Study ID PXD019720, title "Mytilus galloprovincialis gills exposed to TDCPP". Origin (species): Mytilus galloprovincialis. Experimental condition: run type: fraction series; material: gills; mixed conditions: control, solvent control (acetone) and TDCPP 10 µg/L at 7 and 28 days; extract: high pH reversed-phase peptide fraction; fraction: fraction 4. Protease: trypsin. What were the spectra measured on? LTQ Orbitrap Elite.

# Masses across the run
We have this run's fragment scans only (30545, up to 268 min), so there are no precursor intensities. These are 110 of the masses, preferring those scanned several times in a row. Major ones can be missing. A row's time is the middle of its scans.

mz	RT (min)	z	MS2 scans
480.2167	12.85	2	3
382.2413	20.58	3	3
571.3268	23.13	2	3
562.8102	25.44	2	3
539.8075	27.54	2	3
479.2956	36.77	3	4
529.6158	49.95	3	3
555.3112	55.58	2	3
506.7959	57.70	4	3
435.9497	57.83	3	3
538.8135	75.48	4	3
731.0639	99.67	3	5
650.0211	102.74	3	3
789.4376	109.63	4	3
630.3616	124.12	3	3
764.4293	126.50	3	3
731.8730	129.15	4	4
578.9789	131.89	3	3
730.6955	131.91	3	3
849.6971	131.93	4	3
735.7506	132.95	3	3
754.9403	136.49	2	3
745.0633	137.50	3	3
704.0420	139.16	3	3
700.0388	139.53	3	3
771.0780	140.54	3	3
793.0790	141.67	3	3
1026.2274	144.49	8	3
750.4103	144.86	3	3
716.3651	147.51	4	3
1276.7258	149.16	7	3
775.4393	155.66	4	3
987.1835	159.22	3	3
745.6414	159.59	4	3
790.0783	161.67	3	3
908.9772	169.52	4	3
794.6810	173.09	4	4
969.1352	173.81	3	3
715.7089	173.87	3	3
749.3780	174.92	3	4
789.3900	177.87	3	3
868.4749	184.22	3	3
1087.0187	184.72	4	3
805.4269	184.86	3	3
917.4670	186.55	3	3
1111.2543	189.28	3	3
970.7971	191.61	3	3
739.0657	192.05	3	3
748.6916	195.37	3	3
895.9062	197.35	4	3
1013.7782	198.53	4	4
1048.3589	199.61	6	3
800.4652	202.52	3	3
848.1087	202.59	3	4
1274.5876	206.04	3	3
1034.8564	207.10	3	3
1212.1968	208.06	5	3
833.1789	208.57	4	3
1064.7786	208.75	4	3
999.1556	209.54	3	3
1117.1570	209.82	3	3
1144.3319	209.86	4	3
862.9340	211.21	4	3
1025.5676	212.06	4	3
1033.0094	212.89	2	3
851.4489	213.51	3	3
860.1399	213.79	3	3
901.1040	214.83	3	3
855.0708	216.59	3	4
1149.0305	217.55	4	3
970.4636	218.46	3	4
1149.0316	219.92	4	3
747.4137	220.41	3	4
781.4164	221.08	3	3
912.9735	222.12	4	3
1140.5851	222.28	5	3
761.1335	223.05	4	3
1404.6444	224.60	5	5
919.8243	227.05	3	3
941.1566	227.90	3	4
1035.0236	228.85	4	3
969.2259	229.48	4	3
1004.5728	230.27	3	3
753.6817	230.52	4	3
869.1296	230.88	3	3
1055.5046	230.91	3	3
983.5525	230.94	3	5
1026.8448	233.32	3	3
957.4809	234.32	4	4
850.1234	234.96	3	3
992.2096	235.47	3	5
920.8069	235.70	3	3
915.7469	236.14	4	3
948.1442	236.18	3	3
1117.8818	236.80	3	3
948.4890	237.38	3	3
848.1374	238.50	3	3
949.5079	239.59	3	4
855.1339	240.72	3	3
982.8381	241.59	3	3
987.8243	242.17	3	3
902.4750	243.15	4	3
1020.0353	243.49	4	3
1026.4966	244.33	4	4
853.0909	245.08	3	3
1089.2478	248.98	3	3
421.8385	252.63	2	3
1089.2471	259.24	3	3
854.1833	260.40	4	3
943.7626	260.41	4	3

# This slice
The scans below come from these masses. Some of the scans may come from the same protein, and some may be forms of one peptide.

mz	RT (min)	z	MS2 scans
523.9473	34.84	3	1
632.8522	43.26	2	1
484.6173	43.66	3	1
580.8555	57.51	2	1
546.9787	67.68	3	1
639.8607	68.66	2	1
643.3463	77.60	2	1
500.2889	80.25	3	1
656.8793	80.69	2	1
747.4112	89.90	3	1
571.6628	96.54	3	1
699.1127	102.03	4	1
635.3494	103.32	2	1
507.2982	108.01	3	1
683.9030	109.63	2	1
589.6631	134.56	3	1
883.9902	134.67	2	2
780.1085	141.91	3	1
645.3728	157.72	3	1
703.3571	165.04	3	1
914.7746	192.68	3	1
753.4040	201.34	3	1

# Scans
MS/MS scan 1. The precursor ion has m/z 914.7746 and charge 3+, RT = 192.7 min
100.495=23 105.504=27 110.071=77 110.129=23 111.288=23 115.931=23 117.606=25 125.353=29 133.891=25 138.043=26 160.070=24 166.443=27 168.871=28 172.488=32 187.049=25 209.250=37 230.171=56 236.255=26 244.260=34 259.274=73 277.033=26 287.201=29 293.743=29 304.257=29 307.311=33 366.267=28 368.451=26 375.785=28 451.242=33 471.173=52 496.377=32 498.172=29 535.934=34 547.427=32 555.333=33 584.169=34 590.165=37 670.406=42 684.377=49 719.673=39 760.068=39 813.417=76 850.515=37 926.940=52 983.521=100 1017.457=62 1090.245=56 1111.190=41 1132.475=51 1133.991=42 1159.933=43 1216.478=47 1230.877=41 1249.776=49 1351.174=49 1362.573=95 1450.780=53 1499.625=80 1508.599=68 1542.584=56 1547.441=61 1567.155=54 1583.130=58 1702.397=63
Top candidate: (tmt)-LPDEELGIFHTEDC(cam)YVFLC(cam)R (highly likely, 90%)
From: Gelsolin-like domain-containing protein (MGAL_10B082177, A0A8B6C999)
Fragment ions:
- b7, 983.521
- y10, 1362.573
- y11, 1499.625
- immonium H, 110.071
- b5, 813.417
- y7, 1017.457
- whole tag, 230.171
- int(PDEE), 471.173
- y8, 1132.475
- b4, 684.377
- b3, 555.333

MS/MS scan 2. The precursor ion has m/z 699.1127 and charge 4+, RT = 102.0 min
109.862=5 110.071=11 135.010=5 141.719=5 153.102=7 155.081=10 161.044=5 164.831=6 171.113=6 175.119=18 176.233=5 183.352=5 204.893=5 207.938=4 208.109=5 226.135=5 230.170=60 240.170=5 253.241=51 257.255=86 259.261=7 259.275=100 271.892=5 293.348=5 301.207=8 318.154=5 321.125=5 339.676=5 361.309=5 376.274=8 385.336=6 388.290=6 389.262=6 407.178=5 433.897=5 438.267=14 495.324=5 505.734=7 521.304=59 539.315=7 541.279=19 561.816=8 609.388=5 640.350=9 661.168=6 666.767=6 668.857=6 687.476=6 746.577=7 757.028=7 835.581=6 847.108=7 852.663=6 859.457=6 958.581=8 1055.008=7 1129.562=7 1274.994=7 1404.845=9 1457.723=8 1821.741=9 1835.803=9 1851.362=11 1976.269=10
Top candidate: unknown

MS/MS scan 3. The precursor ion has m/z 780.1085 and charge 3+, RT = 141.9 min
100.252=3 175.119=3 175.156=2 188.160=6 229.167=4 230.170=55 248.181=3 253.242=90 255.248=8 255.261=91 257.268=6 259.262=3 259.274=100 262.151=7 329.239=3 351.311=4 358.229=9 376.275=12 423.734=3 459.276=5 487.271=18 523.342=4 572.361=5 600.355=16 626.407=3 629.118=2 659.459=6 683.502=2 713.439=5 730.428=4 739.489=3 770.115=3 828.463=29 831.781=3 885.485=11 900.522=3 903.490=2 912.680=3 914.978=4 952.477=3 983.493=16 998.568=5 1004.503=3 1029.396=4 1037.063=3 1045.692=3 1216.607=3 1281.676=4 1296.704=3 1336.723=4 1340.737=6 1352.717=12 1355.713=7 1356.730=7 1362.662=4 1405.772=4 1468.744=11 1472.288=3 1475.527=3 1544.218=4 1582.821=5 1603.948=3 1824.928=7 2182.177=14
Top candidate: (tmt)-QELIDGIK(tmt)SDEEFK(tmt) (almost certain, 99%)
From: Sulfhydryl light chain (MGAL_10B035165, A0A8B6BHU6)
Fragment ions:
- whole tag, 230.170
- b5, 828.463
- b2, 487.271
- b3, 600.355
- y6, 983.493
- y1, 376.275
- b6, 885.485
- b1, 358.229
- y7, 1340.737
- b7, 998.568
- a2, 459.276
- b4, 713.439
- a3, 572.361
- y2, 523.342

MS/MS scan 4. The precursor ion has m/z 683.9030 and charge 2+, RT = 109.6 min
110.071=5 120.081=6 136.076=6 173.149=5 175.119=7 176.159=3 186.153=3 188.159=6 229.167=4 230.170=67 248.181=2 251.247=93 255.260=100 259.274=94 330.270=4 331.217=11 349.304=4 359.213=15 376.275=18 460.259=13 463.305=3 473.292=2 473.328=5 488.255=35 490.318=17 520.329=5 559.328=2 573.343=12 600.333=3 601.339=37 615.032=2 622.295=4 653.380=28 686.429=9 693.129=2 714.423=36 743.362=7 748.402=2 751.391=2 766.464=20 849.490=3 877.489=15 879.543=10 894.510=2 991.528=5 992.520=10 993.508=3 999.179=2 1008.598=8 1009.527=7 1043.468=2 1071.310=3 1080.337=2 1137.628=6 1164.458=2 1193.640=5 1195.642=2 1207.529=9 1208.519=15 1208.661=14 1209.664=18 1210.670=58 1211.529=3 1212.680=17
Top candidate: (tmt)-EELLYNK(tmt) (highly likely, 95%)
From: NADH dehydrogenase (Ubiquinone) Fe-S protein 8 (MGAL_10B048835, A0A8B6F6S0)
Fragment ions:
- whole tag, 230.170
- b3, 601.339
- b4, 714.423
- b2, 488.255
- y3, 653.380
- y4, 766.464
- y1, 376.275
- y2, 490.318
- b1, 359.213
- b5, 877.489
- a2, 460.259
- a3, 573.343
- a1, 331.217
- y5, 879.543
- a4, 686.429
- y6, 1008.598
- immonium Y, 136.076
- b6, 991.528
- a5, 849.490
- y2-17, 473.292

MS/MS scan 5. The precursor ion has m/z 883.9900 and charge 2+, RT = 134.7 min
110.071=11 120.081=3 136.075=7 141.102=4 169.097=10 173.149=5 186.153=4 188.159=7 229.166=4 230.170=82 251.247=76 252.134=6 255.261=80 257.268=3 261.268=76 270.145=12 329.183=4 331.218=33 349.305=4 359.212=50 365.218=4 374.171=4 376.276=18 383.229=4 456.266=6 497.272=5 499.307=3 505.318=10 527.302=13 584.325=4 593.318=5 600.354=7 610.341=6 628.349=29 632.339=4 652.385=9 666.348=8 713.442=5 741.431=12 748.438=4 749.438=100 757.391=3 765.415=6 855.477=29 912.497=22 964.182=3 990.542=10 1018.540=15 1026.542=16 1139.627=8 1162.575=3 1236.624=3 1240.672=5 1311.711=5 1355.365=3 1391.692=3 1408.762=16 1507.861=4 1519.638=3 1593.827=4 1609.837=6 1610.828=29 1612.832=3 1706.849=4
Top candidate: (tmt)-EPATINYPFEK(tmt) (almost certain, 99%)
From: NADH dehydrogenase (Ubiquinone) Fe-S protein 8 (MGAL_10B048835, A0A8B6F6S0)
Fragment ions:
- y4, 749.438
- whole tag, 230.170
- b1, 359.212
- a1, 331.218
- b4, 628.349
- b6, 855.477
- y5, 912.497
- y1, 376.276
- y6, 1026.542
- y10, 1408.762
- b7, 1018.540
- b3, 527.302
- b5, 741.431
- int(PAT), 270.145
- y2, 505.318
- int(PA), 169.097
- a7, 990.542
- y3, 652.385
- y7, 1139.627
- immonium Y, 136.075
- a4, 600.354
- b2, 456.266
- b4-18, 610.341
- int(PAT-18), 252.134
- int(PATIN), 497.272
- y9, 1311.711
- y8, 1240.672
- a5, 713.442
- int(PATI), 383.229
- int(PFE), 374.171
- int(PA-28), 141.102
- int(TIN), 329.183
- a3, 499.307
- b10, 1391.692
- immonium F, 120.081

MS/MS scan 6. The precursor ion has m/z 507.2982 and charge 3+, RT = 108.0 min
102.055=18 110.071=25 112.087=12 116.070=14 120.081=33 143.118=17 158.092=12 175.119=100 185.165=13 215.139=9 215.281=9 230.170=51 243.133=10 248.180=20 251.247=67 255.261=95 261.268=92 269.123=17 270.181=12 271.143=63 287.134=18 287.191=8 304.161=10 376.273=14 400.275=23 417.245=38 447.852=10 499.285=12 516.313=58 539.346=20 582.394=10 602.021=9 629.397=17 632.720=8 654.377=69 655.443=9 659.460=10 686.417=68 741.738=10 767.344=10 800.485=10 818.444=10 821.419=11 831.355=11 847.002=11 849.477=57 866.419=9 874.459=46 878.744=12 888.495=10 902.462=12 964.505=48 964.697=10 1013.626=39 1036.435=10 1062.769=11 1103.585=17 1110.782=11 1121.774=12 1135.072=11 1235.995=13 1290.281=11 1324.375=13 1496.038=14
Top candidate: (tmt)-GIRDYGIVLER (almost certain, 99%)
From: EF-hand domain-containing protein (AM593_08310, A0A3R5Q145)
Fragment ions:
- y1, 175.119
- b4-17, 654.377
- y6, 686.417
- y4, 516.313
- y7, 849.477
- whole tag, 230.170
- y8, 964.505
- b6-17, 874.459
- y3, 417.245
- b2, 400.275
- b3-17, 539.346
- y2-17, 287.134
- immonium E, 102.055
- y5, 629.397
- y9-17, 1103.585
- y4-17, 499.285
- b3-17^2, 270.181
- y1-17, 158.092
- immonium R-17, 112.087
- int(LE), 243.133
- y2, 304.161
- int(LE-28), 215.139
- b1, 287.191

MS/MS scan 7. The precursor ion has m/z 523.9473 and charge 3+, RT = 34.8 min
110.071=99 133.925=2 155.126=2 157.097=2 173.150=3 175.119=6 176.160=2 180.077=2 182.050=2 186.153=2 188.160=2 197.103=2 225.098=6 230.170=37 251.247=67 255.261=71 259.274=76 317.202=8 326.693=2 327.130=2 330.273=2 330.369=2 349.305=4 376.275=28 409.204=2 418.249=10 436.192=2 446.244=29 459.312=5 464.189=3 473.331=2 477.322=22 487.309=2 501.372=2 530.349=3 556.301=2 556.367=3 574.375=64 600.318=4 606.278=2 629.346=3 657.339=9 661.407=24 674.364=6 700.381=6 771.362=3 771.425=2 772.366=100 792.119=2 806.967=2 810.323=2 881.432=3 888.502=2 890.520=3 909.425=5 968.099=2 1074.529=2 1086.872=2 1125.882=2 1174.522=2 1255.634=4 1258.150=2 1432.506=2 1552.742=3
Top candidate: (tmt)-SEPGGDHSPTK(tmt) (almost certain, 99%)
From: WD repeat-containing protein 63 (MGAL_10B057139, A0A8B6FPZ4)
Fragment ions:
- b6, 772.366
- immonium H, 110.071
- y3, 574.375
- whole tag, 230.170
- b2, 446.244
- y1, 376.275
- y4, 661.407
- y2, 477.322
- a2, 418.249
- b5, 657.339
- b1, 317.202
- int(HS), 225.098
- y2-18, 459.312
- b7, 909.425
- b4, 600.318
- int(PGGDH), 464.189
- a5, 629.346
- y3-18, 556.367
- a7, 881.432
- int(HS-28), 197.103
- int(PGGD), 327.130

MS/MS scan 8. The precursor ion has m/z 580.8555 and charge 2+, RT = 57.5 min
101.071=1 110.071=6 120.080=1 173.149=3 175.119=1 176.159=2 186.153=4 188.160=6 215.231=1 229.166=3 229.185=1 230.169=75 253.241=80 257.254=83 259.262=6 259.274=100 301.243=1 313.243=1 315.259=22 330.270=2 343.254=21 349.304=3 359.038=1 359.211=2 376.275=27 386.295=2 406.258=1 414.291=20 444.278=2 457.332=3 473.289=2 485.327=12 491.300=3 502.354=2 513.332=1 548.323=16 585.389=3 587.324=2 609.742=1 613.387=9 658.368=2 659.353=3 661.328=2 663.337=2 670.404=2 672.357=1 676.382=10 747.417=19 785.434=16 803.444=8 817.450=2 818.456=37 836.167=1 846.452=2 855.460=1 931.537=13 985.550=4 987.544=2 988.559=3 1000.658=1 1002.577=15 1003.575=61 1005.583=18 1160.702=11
Top candidate: (tmt)-IAAQGDK(tmt) (almost certain, 99%)
From: glutamate--tRNA ligase (MGAL_10B036714, A0A8B6CIW3)
Fragment ions:
- whole tag, 230.169
- y6, 818.456
- y1, 376.275
- a1, 315.259
- b1, 343.254
- b2, 414.291
- y5, 747.417
- b6, 785.434
- y3, 548.323
- b3, 485.327
- parent, 1160.702
- y4, 676.382
- b4, 613.387
- a4, 585.389
- y2, 491.300
- y4-17, 659.353
- a3, 457.332
- a2, 386.295
- b5, 670.404
- y2-18, 473.289
- y4-18, 658.368
- immonium Q, 101.071

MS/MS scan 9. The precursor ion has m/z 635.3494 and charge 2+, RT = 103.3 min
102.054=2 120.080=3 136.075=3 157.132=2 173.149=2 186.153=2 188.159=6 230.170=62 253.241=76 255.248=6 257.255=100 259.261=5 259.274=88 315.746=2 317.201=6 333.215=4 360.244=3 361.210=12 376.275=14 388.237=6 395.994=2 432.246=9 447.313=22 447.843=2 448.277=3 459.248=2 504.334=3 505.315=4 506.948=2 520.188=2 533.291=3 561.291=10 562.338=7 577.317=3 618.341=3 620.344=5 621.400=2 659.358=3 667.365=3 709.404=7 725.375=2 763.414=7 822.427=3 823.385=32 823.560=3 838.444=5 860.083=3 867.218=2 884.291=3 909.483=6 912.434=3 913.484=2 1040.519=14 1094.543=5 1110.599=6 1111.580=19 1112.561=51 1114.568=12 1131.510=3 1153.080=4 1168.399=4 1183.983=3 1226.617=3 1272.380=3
Top candidate: (tmt)-MAEFDAK(tmt) (almost certain, 99%)
From: Elongation factor 1-gamma (MGAL_10B038562, A0A8B6FH66)
Fragment ions:
- whole tag, 230.170
- b5, 823.385
- y2, 447.313
- y1, 376.275
- b1, 361.210
- b3, 561.291
- b2, 432.246
- y4, 709.404
- y3, 562.338
- y6, 909.483
- y5, 838.444
- a1, 333.215
- a3, 533.291
- immonium F, 120.080
- immonium E, 102.054

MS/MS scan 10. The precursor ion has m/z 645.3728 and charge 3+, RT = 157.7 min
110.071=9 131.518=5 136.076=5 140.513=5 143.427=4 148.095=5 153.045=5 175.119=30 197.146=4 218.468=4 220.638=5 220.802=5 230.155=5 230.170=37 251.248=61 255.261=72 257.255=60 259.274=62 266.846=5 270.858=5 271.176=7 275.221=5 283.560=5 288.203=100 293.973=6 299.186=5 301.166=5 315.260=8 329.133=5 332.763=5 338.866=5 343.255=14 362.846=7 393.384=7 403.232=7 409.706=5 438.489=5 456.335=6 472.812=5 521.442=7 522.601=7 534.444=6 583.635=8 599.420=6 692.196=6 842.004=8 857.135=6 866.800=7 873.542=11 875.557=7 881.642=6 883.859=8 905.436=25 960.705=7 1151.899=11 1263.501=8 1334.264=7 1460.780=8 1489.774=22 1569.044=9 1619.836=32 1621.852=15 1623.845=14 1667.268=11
Top candidate: (tmt)-IITK(tmt)DEIMEDLR (almost certain, 99%)
From: WD repeat-containing protein 63 (MGAL_10B057139, A0A8B6FPZ4)
Fragment ions:
- y2, 288.203
- whole tag, 230.170
- y1, 175.119
- y7, 905.436
- b1, 343.255
- y10-18, 1460.780
- a1, 315.260
- y3, 403.232
- y2-17, 271.176
- b2, 456.335

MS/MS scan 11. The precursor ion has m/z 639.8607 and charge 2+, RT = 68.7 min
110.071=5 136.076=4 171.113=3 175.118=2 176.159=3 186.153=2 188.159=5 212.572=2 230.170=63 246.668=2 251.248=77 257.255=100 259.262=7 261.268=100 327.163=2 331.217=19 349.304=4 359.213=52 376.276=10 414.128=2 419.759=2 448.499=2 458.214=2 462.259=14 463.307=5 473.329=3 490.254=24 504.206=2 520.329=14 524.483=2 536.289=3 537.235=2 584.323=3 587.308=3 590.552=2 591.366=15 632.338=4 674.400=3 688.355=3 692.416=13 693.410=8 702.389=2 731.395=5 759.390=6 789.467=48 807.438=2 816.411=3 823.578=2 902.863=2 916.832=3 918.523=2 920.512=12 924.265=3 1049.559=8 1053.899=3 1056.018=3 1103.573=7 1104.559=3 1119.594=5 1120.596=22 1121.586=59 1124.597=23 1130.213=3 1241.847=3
Top candidate: (tmt)-EMPTAGSK(tmt) (almost certain, 99%)
From: glutamate--tRNA ligase (MGAL_10B036714, A0A8B6CIW3)
Fragment ions:
- whole tag, 230.170
- b1, 359.213
- y6, 789.467
- b2, 490.254
- a1, 331.217
- y4, 591.366
- y3, 520.329
- a2, 462.259
- y5, 692.416
- y7, 920.512
- y1, 376.276
- b5, 759.390
- a5, 731.395
- y2, 463.307
- b6, 816.411
- b3, 587.308
- y5-18, 674.400
- b4, 688.355

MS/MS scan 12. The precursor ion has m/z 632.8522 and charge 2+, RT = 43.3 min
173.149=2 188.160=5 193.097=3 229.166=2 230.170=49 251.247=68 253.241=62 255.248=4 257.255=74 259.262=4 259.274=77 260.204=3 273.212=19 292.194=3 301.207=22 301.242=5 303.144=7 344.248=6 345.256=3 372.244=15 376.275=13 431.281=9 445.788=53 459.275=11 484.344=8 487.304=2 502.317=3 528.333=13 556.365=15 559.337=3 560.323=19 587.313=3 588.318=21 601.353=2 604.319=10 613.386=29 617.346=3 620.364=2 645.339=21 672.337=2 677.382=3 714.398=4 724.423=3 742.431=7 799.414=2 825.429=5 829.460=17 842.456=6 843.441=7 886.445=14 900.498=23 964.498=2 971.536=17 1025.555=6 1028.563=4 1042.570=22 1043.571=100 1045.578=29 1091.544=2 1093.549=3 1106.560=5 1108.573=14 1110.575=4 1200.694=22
Top candidate: (tmt)-AASEGPM(ox)K(tmt) (highly likely, 90%)
From: Glyceraldehyde-3-phosphate dehydrogenase (MGAL_10B004219, A0A8B6DZ81)
Fragment ions:
- whole tag, 230.170
- y4-64, 613.386
- y7-64, 900.498
- b1, 301.207
- b4, 588.318
- b5, 645.339
- a4, 560.323
- a1, 273.212
- y6-64, 829.460
- b2, 372.244
- y3-64, 556.365
- y1, 376.275
- b3, 459.275
- a3, 431.281
- y5-64, 742.431
- a2, 344.248
- b7-64, 825.429
- a5, 617.346
- y4, 677.382
- y3, 620.364
- y7, 964.498

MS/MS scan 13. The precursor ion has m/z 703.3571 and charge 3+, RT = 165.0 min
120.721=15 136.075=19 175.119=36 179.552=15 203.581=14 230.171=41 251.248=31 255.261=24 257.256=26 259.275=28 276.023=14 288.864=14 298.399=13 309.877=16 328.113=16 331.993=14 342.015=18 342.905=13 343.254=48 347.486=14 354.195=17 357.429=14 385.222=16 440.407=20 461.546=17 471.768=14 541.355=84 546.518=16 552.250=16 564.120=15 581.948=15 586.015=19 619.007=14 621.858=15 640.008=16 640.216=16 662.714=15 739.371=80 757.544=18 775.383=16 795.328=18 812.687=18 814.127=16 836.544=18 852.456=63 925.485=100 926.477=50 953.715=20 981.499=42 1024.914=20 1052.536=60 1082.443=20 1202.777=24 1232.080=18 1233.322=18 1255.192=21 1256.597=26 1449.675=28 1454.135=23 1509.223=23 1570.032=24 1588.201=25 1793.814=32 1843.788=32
Top candidate: (tmt)-IPTPDDGMAEISSYNLR (almost certain, 98%)
From: NADH dehydrogenase (Ubiquinone) Fe-S protein 8 (MGAL_10B048835, A0A8B6F6S0)
Fragment ions:
- b7, 925.485
- b3, 541.355
- y6, 739.371
- y7, 852.456
- y9, 1052.536
- b1, 343.254
- y8, 981.499
- whole tag, 230.171
- y1, 175.119
- b10, 1256.597
- immonium Y, 136.075
- int(PDD), 328.113
- y3-17, 385.222

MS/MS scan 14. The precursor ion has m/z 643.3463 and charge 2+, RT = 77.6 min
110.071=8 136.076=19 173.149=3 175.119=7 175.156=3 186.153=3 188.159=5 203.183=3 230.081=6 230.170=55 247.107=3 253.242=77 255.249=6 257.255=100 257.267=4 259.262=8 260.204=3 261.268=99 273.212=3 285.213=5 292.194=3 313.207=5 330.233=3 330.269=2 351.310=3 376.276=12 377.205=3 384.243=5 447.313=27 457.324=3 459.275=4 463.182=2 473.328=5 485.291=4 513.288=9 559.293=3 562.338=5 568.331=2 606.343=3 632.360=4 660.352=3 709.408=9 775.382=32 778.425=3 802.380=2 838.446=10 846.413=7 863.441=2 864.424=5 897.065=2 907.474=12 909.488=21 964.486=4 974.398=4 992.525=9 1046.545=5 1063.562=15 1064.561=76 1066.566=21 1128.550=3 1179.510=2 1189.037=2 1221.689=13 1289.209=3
Against scan 9, this peptide measures about 15.99 Da heavier. Shared peaks include scan 9's y1, y2, y3, y4, y5 and y6. Shifted by that mass: scan 9's b1 to 377.205.
Top candidate: (tmt)-M(ox)AEFDAK(tmt) (highly likely, 90%)
From: Elongation factor 1-gamma (MGAL_10B038562, A0A8B6FH66)
Fragment ions:
- whole tag, 230.170
- b5-64, 775.382
- y2, 447.313
- y6, 909.488
- y1, 376.276
- y5, 838.446
- b3-64, 513.288
- y4, 709.408
- b2-64, 384.243
- y3, 562.338
- b4-64, 660.352
- b1, 377.205

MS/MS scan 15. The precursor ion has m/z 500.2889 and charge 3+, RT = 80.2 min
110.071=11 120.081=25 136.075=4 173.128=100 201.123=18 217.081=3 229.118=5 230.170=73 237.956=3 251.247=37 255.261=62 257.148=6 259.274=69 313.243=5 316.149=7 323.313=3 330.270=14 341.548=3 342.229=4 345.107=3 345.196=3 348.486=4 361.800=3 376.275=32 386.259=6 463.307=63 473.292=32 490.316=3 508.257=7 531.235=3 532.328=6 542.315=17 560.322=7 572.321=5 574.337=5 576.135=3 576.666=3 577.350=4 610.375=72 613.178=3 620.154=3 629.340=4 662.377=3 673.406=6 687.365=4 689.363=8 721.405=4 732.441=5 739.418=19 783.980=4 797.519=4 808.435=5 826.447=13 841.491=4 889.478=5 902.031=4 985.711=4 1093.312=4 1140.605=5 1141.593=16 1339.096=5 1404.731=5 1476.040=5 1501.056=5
Top candidate: SLDK(tmt)SEFSK(tmt) (almost certain, 99%)
From: EF-hand domain-containing protein (AM593_08310, A0A3R5Q145)
Fragment ions:
- a2, 173.128
- whole tag, 230.170
- y3, 610.375
- y2, 463.307
- int(DK(tmt)), 473.292
- y1, 376.275
- immonium F, 120.081
- y4, 739.418
- b2, 201.123
- int(DK(tmt)S-18), 542.315
- y5, 826.447
- int(DK(tmt)SE), 689.363
- int(DK(tmt)S), 560.322
- b3, 316.149
- b4, 673.406
- y5-18, 808.435
- b6, 889.478
- int(LD), 229.118
- int(K(tmt)SE), 574.337
- y4-18, 721.405
- int(SE), 217.081

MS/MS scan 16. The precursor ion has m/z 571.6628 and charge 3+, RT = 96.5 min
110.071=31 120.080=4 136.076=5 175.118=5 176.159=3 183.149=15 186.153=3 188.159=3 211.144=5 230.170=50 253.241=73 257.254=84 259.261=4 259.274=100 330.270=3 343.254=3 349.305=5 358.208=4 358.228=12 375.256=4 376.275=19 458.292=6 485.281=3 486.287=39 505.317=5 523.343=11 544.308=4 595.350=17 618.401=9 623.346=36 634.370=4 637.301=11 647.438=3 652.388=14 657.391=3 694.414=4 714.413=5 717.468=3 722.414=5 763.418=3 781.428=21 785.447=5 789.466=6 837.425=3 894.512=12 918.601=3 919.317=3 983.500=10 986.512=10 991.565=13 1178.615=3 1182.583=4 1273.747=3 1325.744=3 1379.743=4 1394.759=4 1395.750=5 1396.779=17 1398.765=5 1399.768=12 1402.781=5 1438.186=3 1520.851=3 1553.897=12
Top candidate: (tmt)-QQHVPLEEFK(tmt) (almost certain, 99%)
From: SGNH hydrolase-type esterase domain-containing protein (MGAL_10B078216, A0A8B6DEM6)
Fragment ions:
- whole tag, 230.170
- b2, 486.287
- b3, 623.346
- immonium H, 110.071
- y4, 781.428
- y1, 376.275
- a3, 595.350
- y3, 652.388
- y6, 991.565
- y5, 894.512
- b1, 358.228
- y2, 523.343
- a2, 458.292
- b4, 722.414
- immonium F, 120.080
- a4, 694.414
- y3-18, 634.370
- y4-18, 763.418

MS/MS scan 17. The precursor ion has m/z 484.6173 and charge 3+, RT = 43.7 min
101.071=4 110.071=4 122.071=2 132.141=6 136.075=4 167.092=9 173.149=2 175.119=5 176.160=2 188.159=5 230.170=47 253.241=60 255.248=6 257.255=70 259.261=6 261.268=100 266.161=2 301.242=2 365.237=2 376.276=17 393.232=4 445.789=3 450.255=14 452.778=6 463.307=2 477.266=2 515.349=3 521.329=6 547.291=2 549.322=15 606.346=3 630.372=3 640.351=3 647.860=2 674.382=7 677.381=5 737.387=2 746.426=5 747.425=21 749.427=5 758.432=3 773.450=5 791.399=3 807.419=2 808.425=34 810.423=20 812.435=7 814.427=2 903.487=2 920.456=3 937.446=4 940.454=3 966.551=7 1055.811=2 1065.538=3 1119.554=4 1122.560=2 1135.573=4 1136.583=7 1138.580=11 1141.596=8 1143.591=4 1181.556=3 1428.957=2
Top candidate: (tmt)-YGVQQDRK(tmt) (highly likely, 90%)
From: Cortactin (MGAL_10B060792, A0A8B6BP95)
Fragment ions:
- whole tag, 230.170
- y1, 376.276
- b3, 549.322
- b2, 450.255
- a3, 521.329
- b4, 677.381
- immonium Y, 136.075
- b1, 393.232
- immonium Q, 101.071
- y3-17, 630.372
- y2-17, 515.349
- y4-17, 758.432
- a1, 365.237

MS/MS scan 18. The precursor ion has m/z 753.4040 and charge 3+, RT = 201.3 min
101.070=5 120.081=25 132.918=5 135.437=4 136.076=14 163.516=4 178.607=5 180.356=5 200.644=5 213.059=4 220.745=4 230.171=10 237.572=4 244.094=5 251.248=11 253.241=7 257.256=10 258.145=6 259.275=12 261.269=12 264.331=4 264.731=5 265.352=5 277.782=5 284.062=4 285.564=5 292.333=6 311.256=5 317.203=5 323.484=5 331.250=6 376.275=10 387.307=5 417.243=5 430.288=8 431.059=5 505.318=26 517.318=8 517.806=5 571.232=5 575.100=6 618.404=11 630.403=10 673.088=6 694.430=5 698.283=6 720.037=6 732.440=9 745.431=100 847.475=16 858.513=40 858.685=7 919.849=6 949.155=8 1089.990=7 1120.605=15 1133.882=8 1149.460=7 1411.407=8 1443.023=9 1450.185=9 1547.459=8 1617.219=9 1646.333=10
Top candidate: (tmt)-SLSLDLFDQYDNLEK(tmt) (almost certain, 99%)
From: Alanine--glyoxylate aminotransferase (MGAL_10B063802, A0A8B6CXJ2)
Fragment ions:
- b5, 745.431
- b6, 858.513
- y2, 505.318
- immonium F, 120.081
- y5, 847.475
- b8, 1120.605
- immonium Y, 136.076
- y3, 618.404
- whole tag, 230.171
- y1, 376.275
- b4, 630.403
- y4, 732.440
- b2, 430.288
- b3, 517.318
- immonium Q, 101.070
- int(DQ), 244.094
- b1, 317.203

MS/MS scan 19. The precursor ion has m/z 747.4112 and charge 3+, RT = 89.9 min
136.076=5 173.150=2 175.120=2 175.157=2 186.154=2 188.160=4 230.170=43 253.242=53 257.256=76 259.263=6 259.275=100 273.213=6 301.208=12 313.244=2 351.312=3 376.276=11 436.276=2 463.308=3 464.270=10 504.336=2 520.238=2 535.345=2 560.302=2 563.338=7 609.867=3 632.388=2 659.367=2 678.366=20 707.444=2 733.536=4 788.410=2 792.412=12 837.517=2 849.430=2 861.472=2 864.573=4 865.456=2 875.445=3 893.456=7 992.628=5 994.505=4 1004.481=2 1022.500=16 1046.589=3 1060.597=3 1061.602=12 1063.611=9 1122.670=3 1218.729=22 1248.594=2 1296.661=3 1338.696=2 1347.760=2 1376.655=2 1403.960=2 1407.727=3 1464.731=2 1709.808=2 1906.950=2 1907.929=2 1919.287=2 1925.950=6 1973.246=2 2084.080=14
Top candidate: (tmt)-AYVDNTEPEQMK(tmt)K(tmt) (almost certain, 99%)
From: glutamate--tRNA ligase (MGAL_10B036714, A0A8B6CIW3)
Fragment ions:
- whole tag, 230.170
- y6, 1218.729
- b4, 678.366
- b7, 1022.500
- b1, 301.208
- b5, 792.412
- y1, 376.276
- b2, 464.270
- b3, 563.338
- b6, 893.456
- a1, 273.213
- y4, 992.628
- immonium Y, 136.076
- y3, 864.573
- y2, 733.536
- a7, 994.505
- b6-18, 875.445
- y6^2, 609.867
- a2, 436.276
- y7, 1347.760
- a3, 535.345
- b9, 1248.594
- a6, 865.456
- b10, 1376.655
- b7-18, 1004.481

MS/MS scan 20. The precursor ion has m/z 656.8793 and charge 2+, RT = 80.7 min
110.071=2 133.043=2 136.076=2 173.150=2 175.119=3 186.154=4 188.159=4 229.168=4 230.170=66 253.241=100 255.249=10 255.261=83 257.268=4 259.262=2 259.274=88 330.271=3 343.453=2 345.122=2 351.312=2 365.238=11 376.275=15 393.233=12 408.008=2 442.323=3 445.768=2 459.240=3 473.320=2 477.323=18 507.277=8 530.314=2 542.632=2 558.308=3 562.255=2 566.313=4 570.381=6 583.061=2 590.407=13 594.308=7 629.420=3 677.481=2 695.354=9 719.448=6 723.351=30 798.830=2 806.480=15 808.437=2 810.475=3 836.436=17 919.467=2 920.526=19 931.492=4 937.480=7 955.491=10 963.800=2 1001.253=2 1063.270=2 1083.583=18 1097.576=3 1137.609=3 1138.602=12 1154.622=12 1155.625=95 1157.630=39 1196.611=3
Top candidate: (tmt)-YNSELTK(tmt) (almost certain, 99%)
From: Elongation factor 1-gamma (MGAL_10B038562, A0A8B6FH66)
Fragment ions:
- whole tag, 230.170
- b4, 723.351
- y6, 920.526
- y2, 477.323
- b5, 836.436
- y1, 376.275
- y5, 806.480
- y3, 590.407
- b1, 393.233
- a1, 365.238
- a4, 695.354
- b2, 507.277
- b3, 594.308
- b6, 937.480
- y4, 719.448
- a3, 566.313
- immonium Y, 136.076
- a5, 808.437
- b6-18, 919.467

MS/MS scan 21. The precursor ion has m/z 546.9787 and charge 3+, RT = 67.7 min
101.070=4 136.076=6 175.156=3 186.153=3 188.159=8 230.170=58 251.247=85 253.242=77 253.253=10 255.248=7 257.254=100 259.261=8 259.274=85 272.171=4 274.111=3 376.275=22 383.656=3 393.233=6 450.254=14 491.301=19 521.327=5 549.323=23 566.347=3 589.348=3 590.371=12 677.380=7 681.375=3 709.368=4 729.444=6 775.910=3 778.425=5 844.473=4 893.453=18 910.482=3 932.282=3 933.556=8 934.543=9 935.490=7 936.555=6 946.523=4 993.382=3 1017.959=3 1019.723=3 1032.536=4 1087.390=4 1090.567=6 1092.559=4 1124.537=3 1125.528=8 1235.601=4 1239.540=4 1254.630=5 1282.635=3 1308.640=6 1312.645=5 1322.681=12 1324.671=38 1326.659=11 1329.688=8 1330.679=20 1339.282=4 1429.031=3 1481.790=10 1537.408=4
Top candidate: (tmt)-YGVQTDRVDK(tmt) (almost certain, 99%)
From: Cortactin (MGAL_10B060792, A0A8B6BP95)
Fragment ions:
- whole tag, 230.170
- b3, 549.323
- y1, 376.275
- y2, 491.301
- b6, 893.453
- b2, 450.254
- y3, 590.371
- b4, 677.380
- y4-17, 729.444
- b1, 393.233
- immonium Y, 136.076
- a3, 521.327
- b5, 778.425
- y5-17, 844.473
- immonium Q, 101.070
- b7-17, 1032.536

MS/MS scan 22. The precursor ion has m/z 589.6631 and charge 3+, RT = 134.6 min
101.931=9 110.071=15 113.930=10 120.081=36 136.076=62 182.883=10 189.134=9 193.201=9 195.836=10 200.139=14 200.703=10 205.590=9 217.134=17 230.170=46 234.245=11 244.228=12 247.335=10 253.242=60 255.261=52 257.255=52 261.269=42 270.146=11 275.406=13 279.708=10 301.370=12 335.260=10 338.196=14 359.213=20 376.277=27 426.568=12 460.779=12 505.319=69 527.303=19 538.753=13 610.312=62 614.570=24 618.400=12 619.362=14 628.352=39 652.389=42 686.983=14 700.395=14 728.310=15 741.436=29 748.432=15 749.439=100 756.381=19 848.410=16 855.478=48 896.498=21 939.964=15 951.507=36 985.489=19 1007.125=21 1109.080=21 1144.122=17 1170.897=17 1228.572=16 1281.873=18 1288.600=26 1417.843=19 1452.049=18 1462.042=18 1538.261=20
Same neutral mass as scan 5, at another charge and at about the same time. The peaks in common include that scan's b3, b4, b5, b6, y1, y2, y3 and y4.
Top candidate: (tmt)-EPATINYPFEK(tmt) (almost certain, 99%)
From: NADH dehydrogenase (Ubiquinone) Fe-S protein 8 (MGAL_10B048835, A0A8B6F6S0)
Fragment ions:
- y4, 749.439
- y2, 505.319
- immonium Y, 136.076
- b6, 855.478
- whole tag, 230.170
- y3, 652.389
- b4, 628.352
- immonium F, 120.081
- b5, 741.436
- y1, 376.277
- b1, 359.213
- b3, 527.303
- int(PAT), 270.146

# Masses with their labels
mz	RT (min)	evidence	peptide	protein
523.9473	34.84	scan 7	(tmt)-SEPGGDHSPTK(tmt)	WD repeat-containing protein 63 (A0A8B6FPZ4)
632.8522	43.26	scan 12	(tmt)-AASEGPM(ox)K(tmt)	Glyceraldehyde-3-phosphate dehydrogenase (A0A8B6DZ81)
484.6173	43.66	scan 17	(tmt)-YGVQQDRK(tmt)	Cortactin (A0A8B6BP95)
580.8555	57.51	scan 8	(tmt)-IAAQGDK(tmt)	glutamate--tRNA ligase (A0A8B6CIW3)
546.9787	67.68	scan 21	(tmt)-YGVQTDRVDK(tmt)	Cortactin (A0A8B6BP95)
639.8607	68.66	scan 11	(tmt)-EMPTAGSK(tmt)	glutamate--tRNA ligase (A0A8B6CIW3)
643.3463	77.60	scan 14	(tmt)-M(ox)AEFDAK(tmt)	Elongation factor 1-gamma (A0A8B6FH66)
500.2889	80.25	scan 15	SLDK(tmt)SEFSK(tmt)	EF-hand domain-containing protein (A0A3R5Q145)
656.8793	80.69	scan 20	(tmt)-YNSELTK(tmt)	Elongation factor 1-gamma (A0A8B6FH66)
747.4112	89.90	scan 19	(tmt)-AYVDNTEPEQMK(tmt)K(tmt)	glutamate--tRNA ligase (A0A8B6CIW3)
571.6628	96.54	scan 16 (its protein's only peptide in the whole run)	(tmt)-QQHVPLEEFK(tmt)	SGNH hydrolase-type esterase domain-containing protein (A0A8B6DEM6) (rests on one peptide)
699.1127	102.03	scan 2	unlabelled	-
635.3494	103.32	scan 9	(tmt)-MAEFDAK(tmt)	Elongation factor 1-gamma (A0A8B6FH66)
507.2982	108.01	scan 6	(tmt)-GIRDYGIVLER	EF-hand domain-containing protein (A0A3R5Q145)
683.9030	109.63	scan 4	(tmt)-EELLYNK(tmt)	NADH dehydrogenase (Ubiquinone) Fe-S protein 8 (A0A8B6F6S0)
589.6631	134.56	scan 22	(tmt)-EPATINYPFEK(tmt)	NADH dehydrogenase (Ubiquinone) Fe-S protein 8 (A0A8B6F6S0)
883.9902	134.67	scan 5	(tmt)-EPATINYPFEK(tmt)	NADH dehydrogenase (Ubiquinone) Fe-S protein 8 (A0A8B6F6S0)
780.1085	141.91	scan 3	(tmt)-QELIDGIK(tmt)SDEEFK(tmt)	Sulfhydryl light chain (A0A8B6BHU6)
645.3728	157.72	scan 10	(tmt)-IITK(tmt)DEIMEDLR	WD repeat-containing protein 63 (A0A8B6FPZ4)
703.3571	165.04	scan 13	(tmt)-IPTPDDGMAEISSYNLR	NADH dehydrogenase (Ubiquinone) Fe-S protein 8 (A0A8B6F6S0)
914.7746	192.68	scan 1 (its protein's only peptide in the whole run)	(tmt)-LPDEELGIFHTEDC(cam)YVFLC(cam)R	Gelsolin-like domain-containing protein (A0A8B6C999) (rests on one peptide)
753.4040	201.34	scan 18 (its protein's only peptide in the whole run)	(tmt)-SLSLDLFDQYDNLEK(tmt)	Alanine--glyoxylate aminotransferase (A0A8B6CXJ2) (rests on one peptide)

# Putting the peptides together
- Scans 4, 5, 13 and 22: 3 peptides of NADH dehydrogenase (Ubiquinone) Fe-S protein 8 (MGAL_10B048835, A0A8B6F6S0). These scans cover residues 45-61, 82-92 and 183-189 of its 214 residues.
- Scans 6 and 15: 2 peptides of EF-hand domain-containing protein (AM593_08310, A0A3R5Q145). These scans cover residues 58-77 of its 181 residues.
- Scans 7 and 10: 2 peptides of WD repeat-containing protein 63 (MGAL_10B057139, A0A8B6FPZ4). These scans cover residues 145-156 and 645-655 of its 966 residues.
- Scans 8, 11 and 19: 3 peptides of glutamate--tRNA ligase (MGAL_10B036714, A0A8B6CIW3). These scans cover residues 280-292, 699-706 and 890-896 of its 975 residues.
- Scans 9, 14 and 20: 2 peptides of Elongation factor 1-gamma (MGAL_10B038562, A0A8B6FH66). These scans cover residues 209-215 and 315-321 of its 422 residues.
- Scans 17 and 21: 2 peptides of Cortactin (MGAL_10B060792, A0A8B6BP95). These scans cover residues 223-230 and 260-269 of its 723 residues.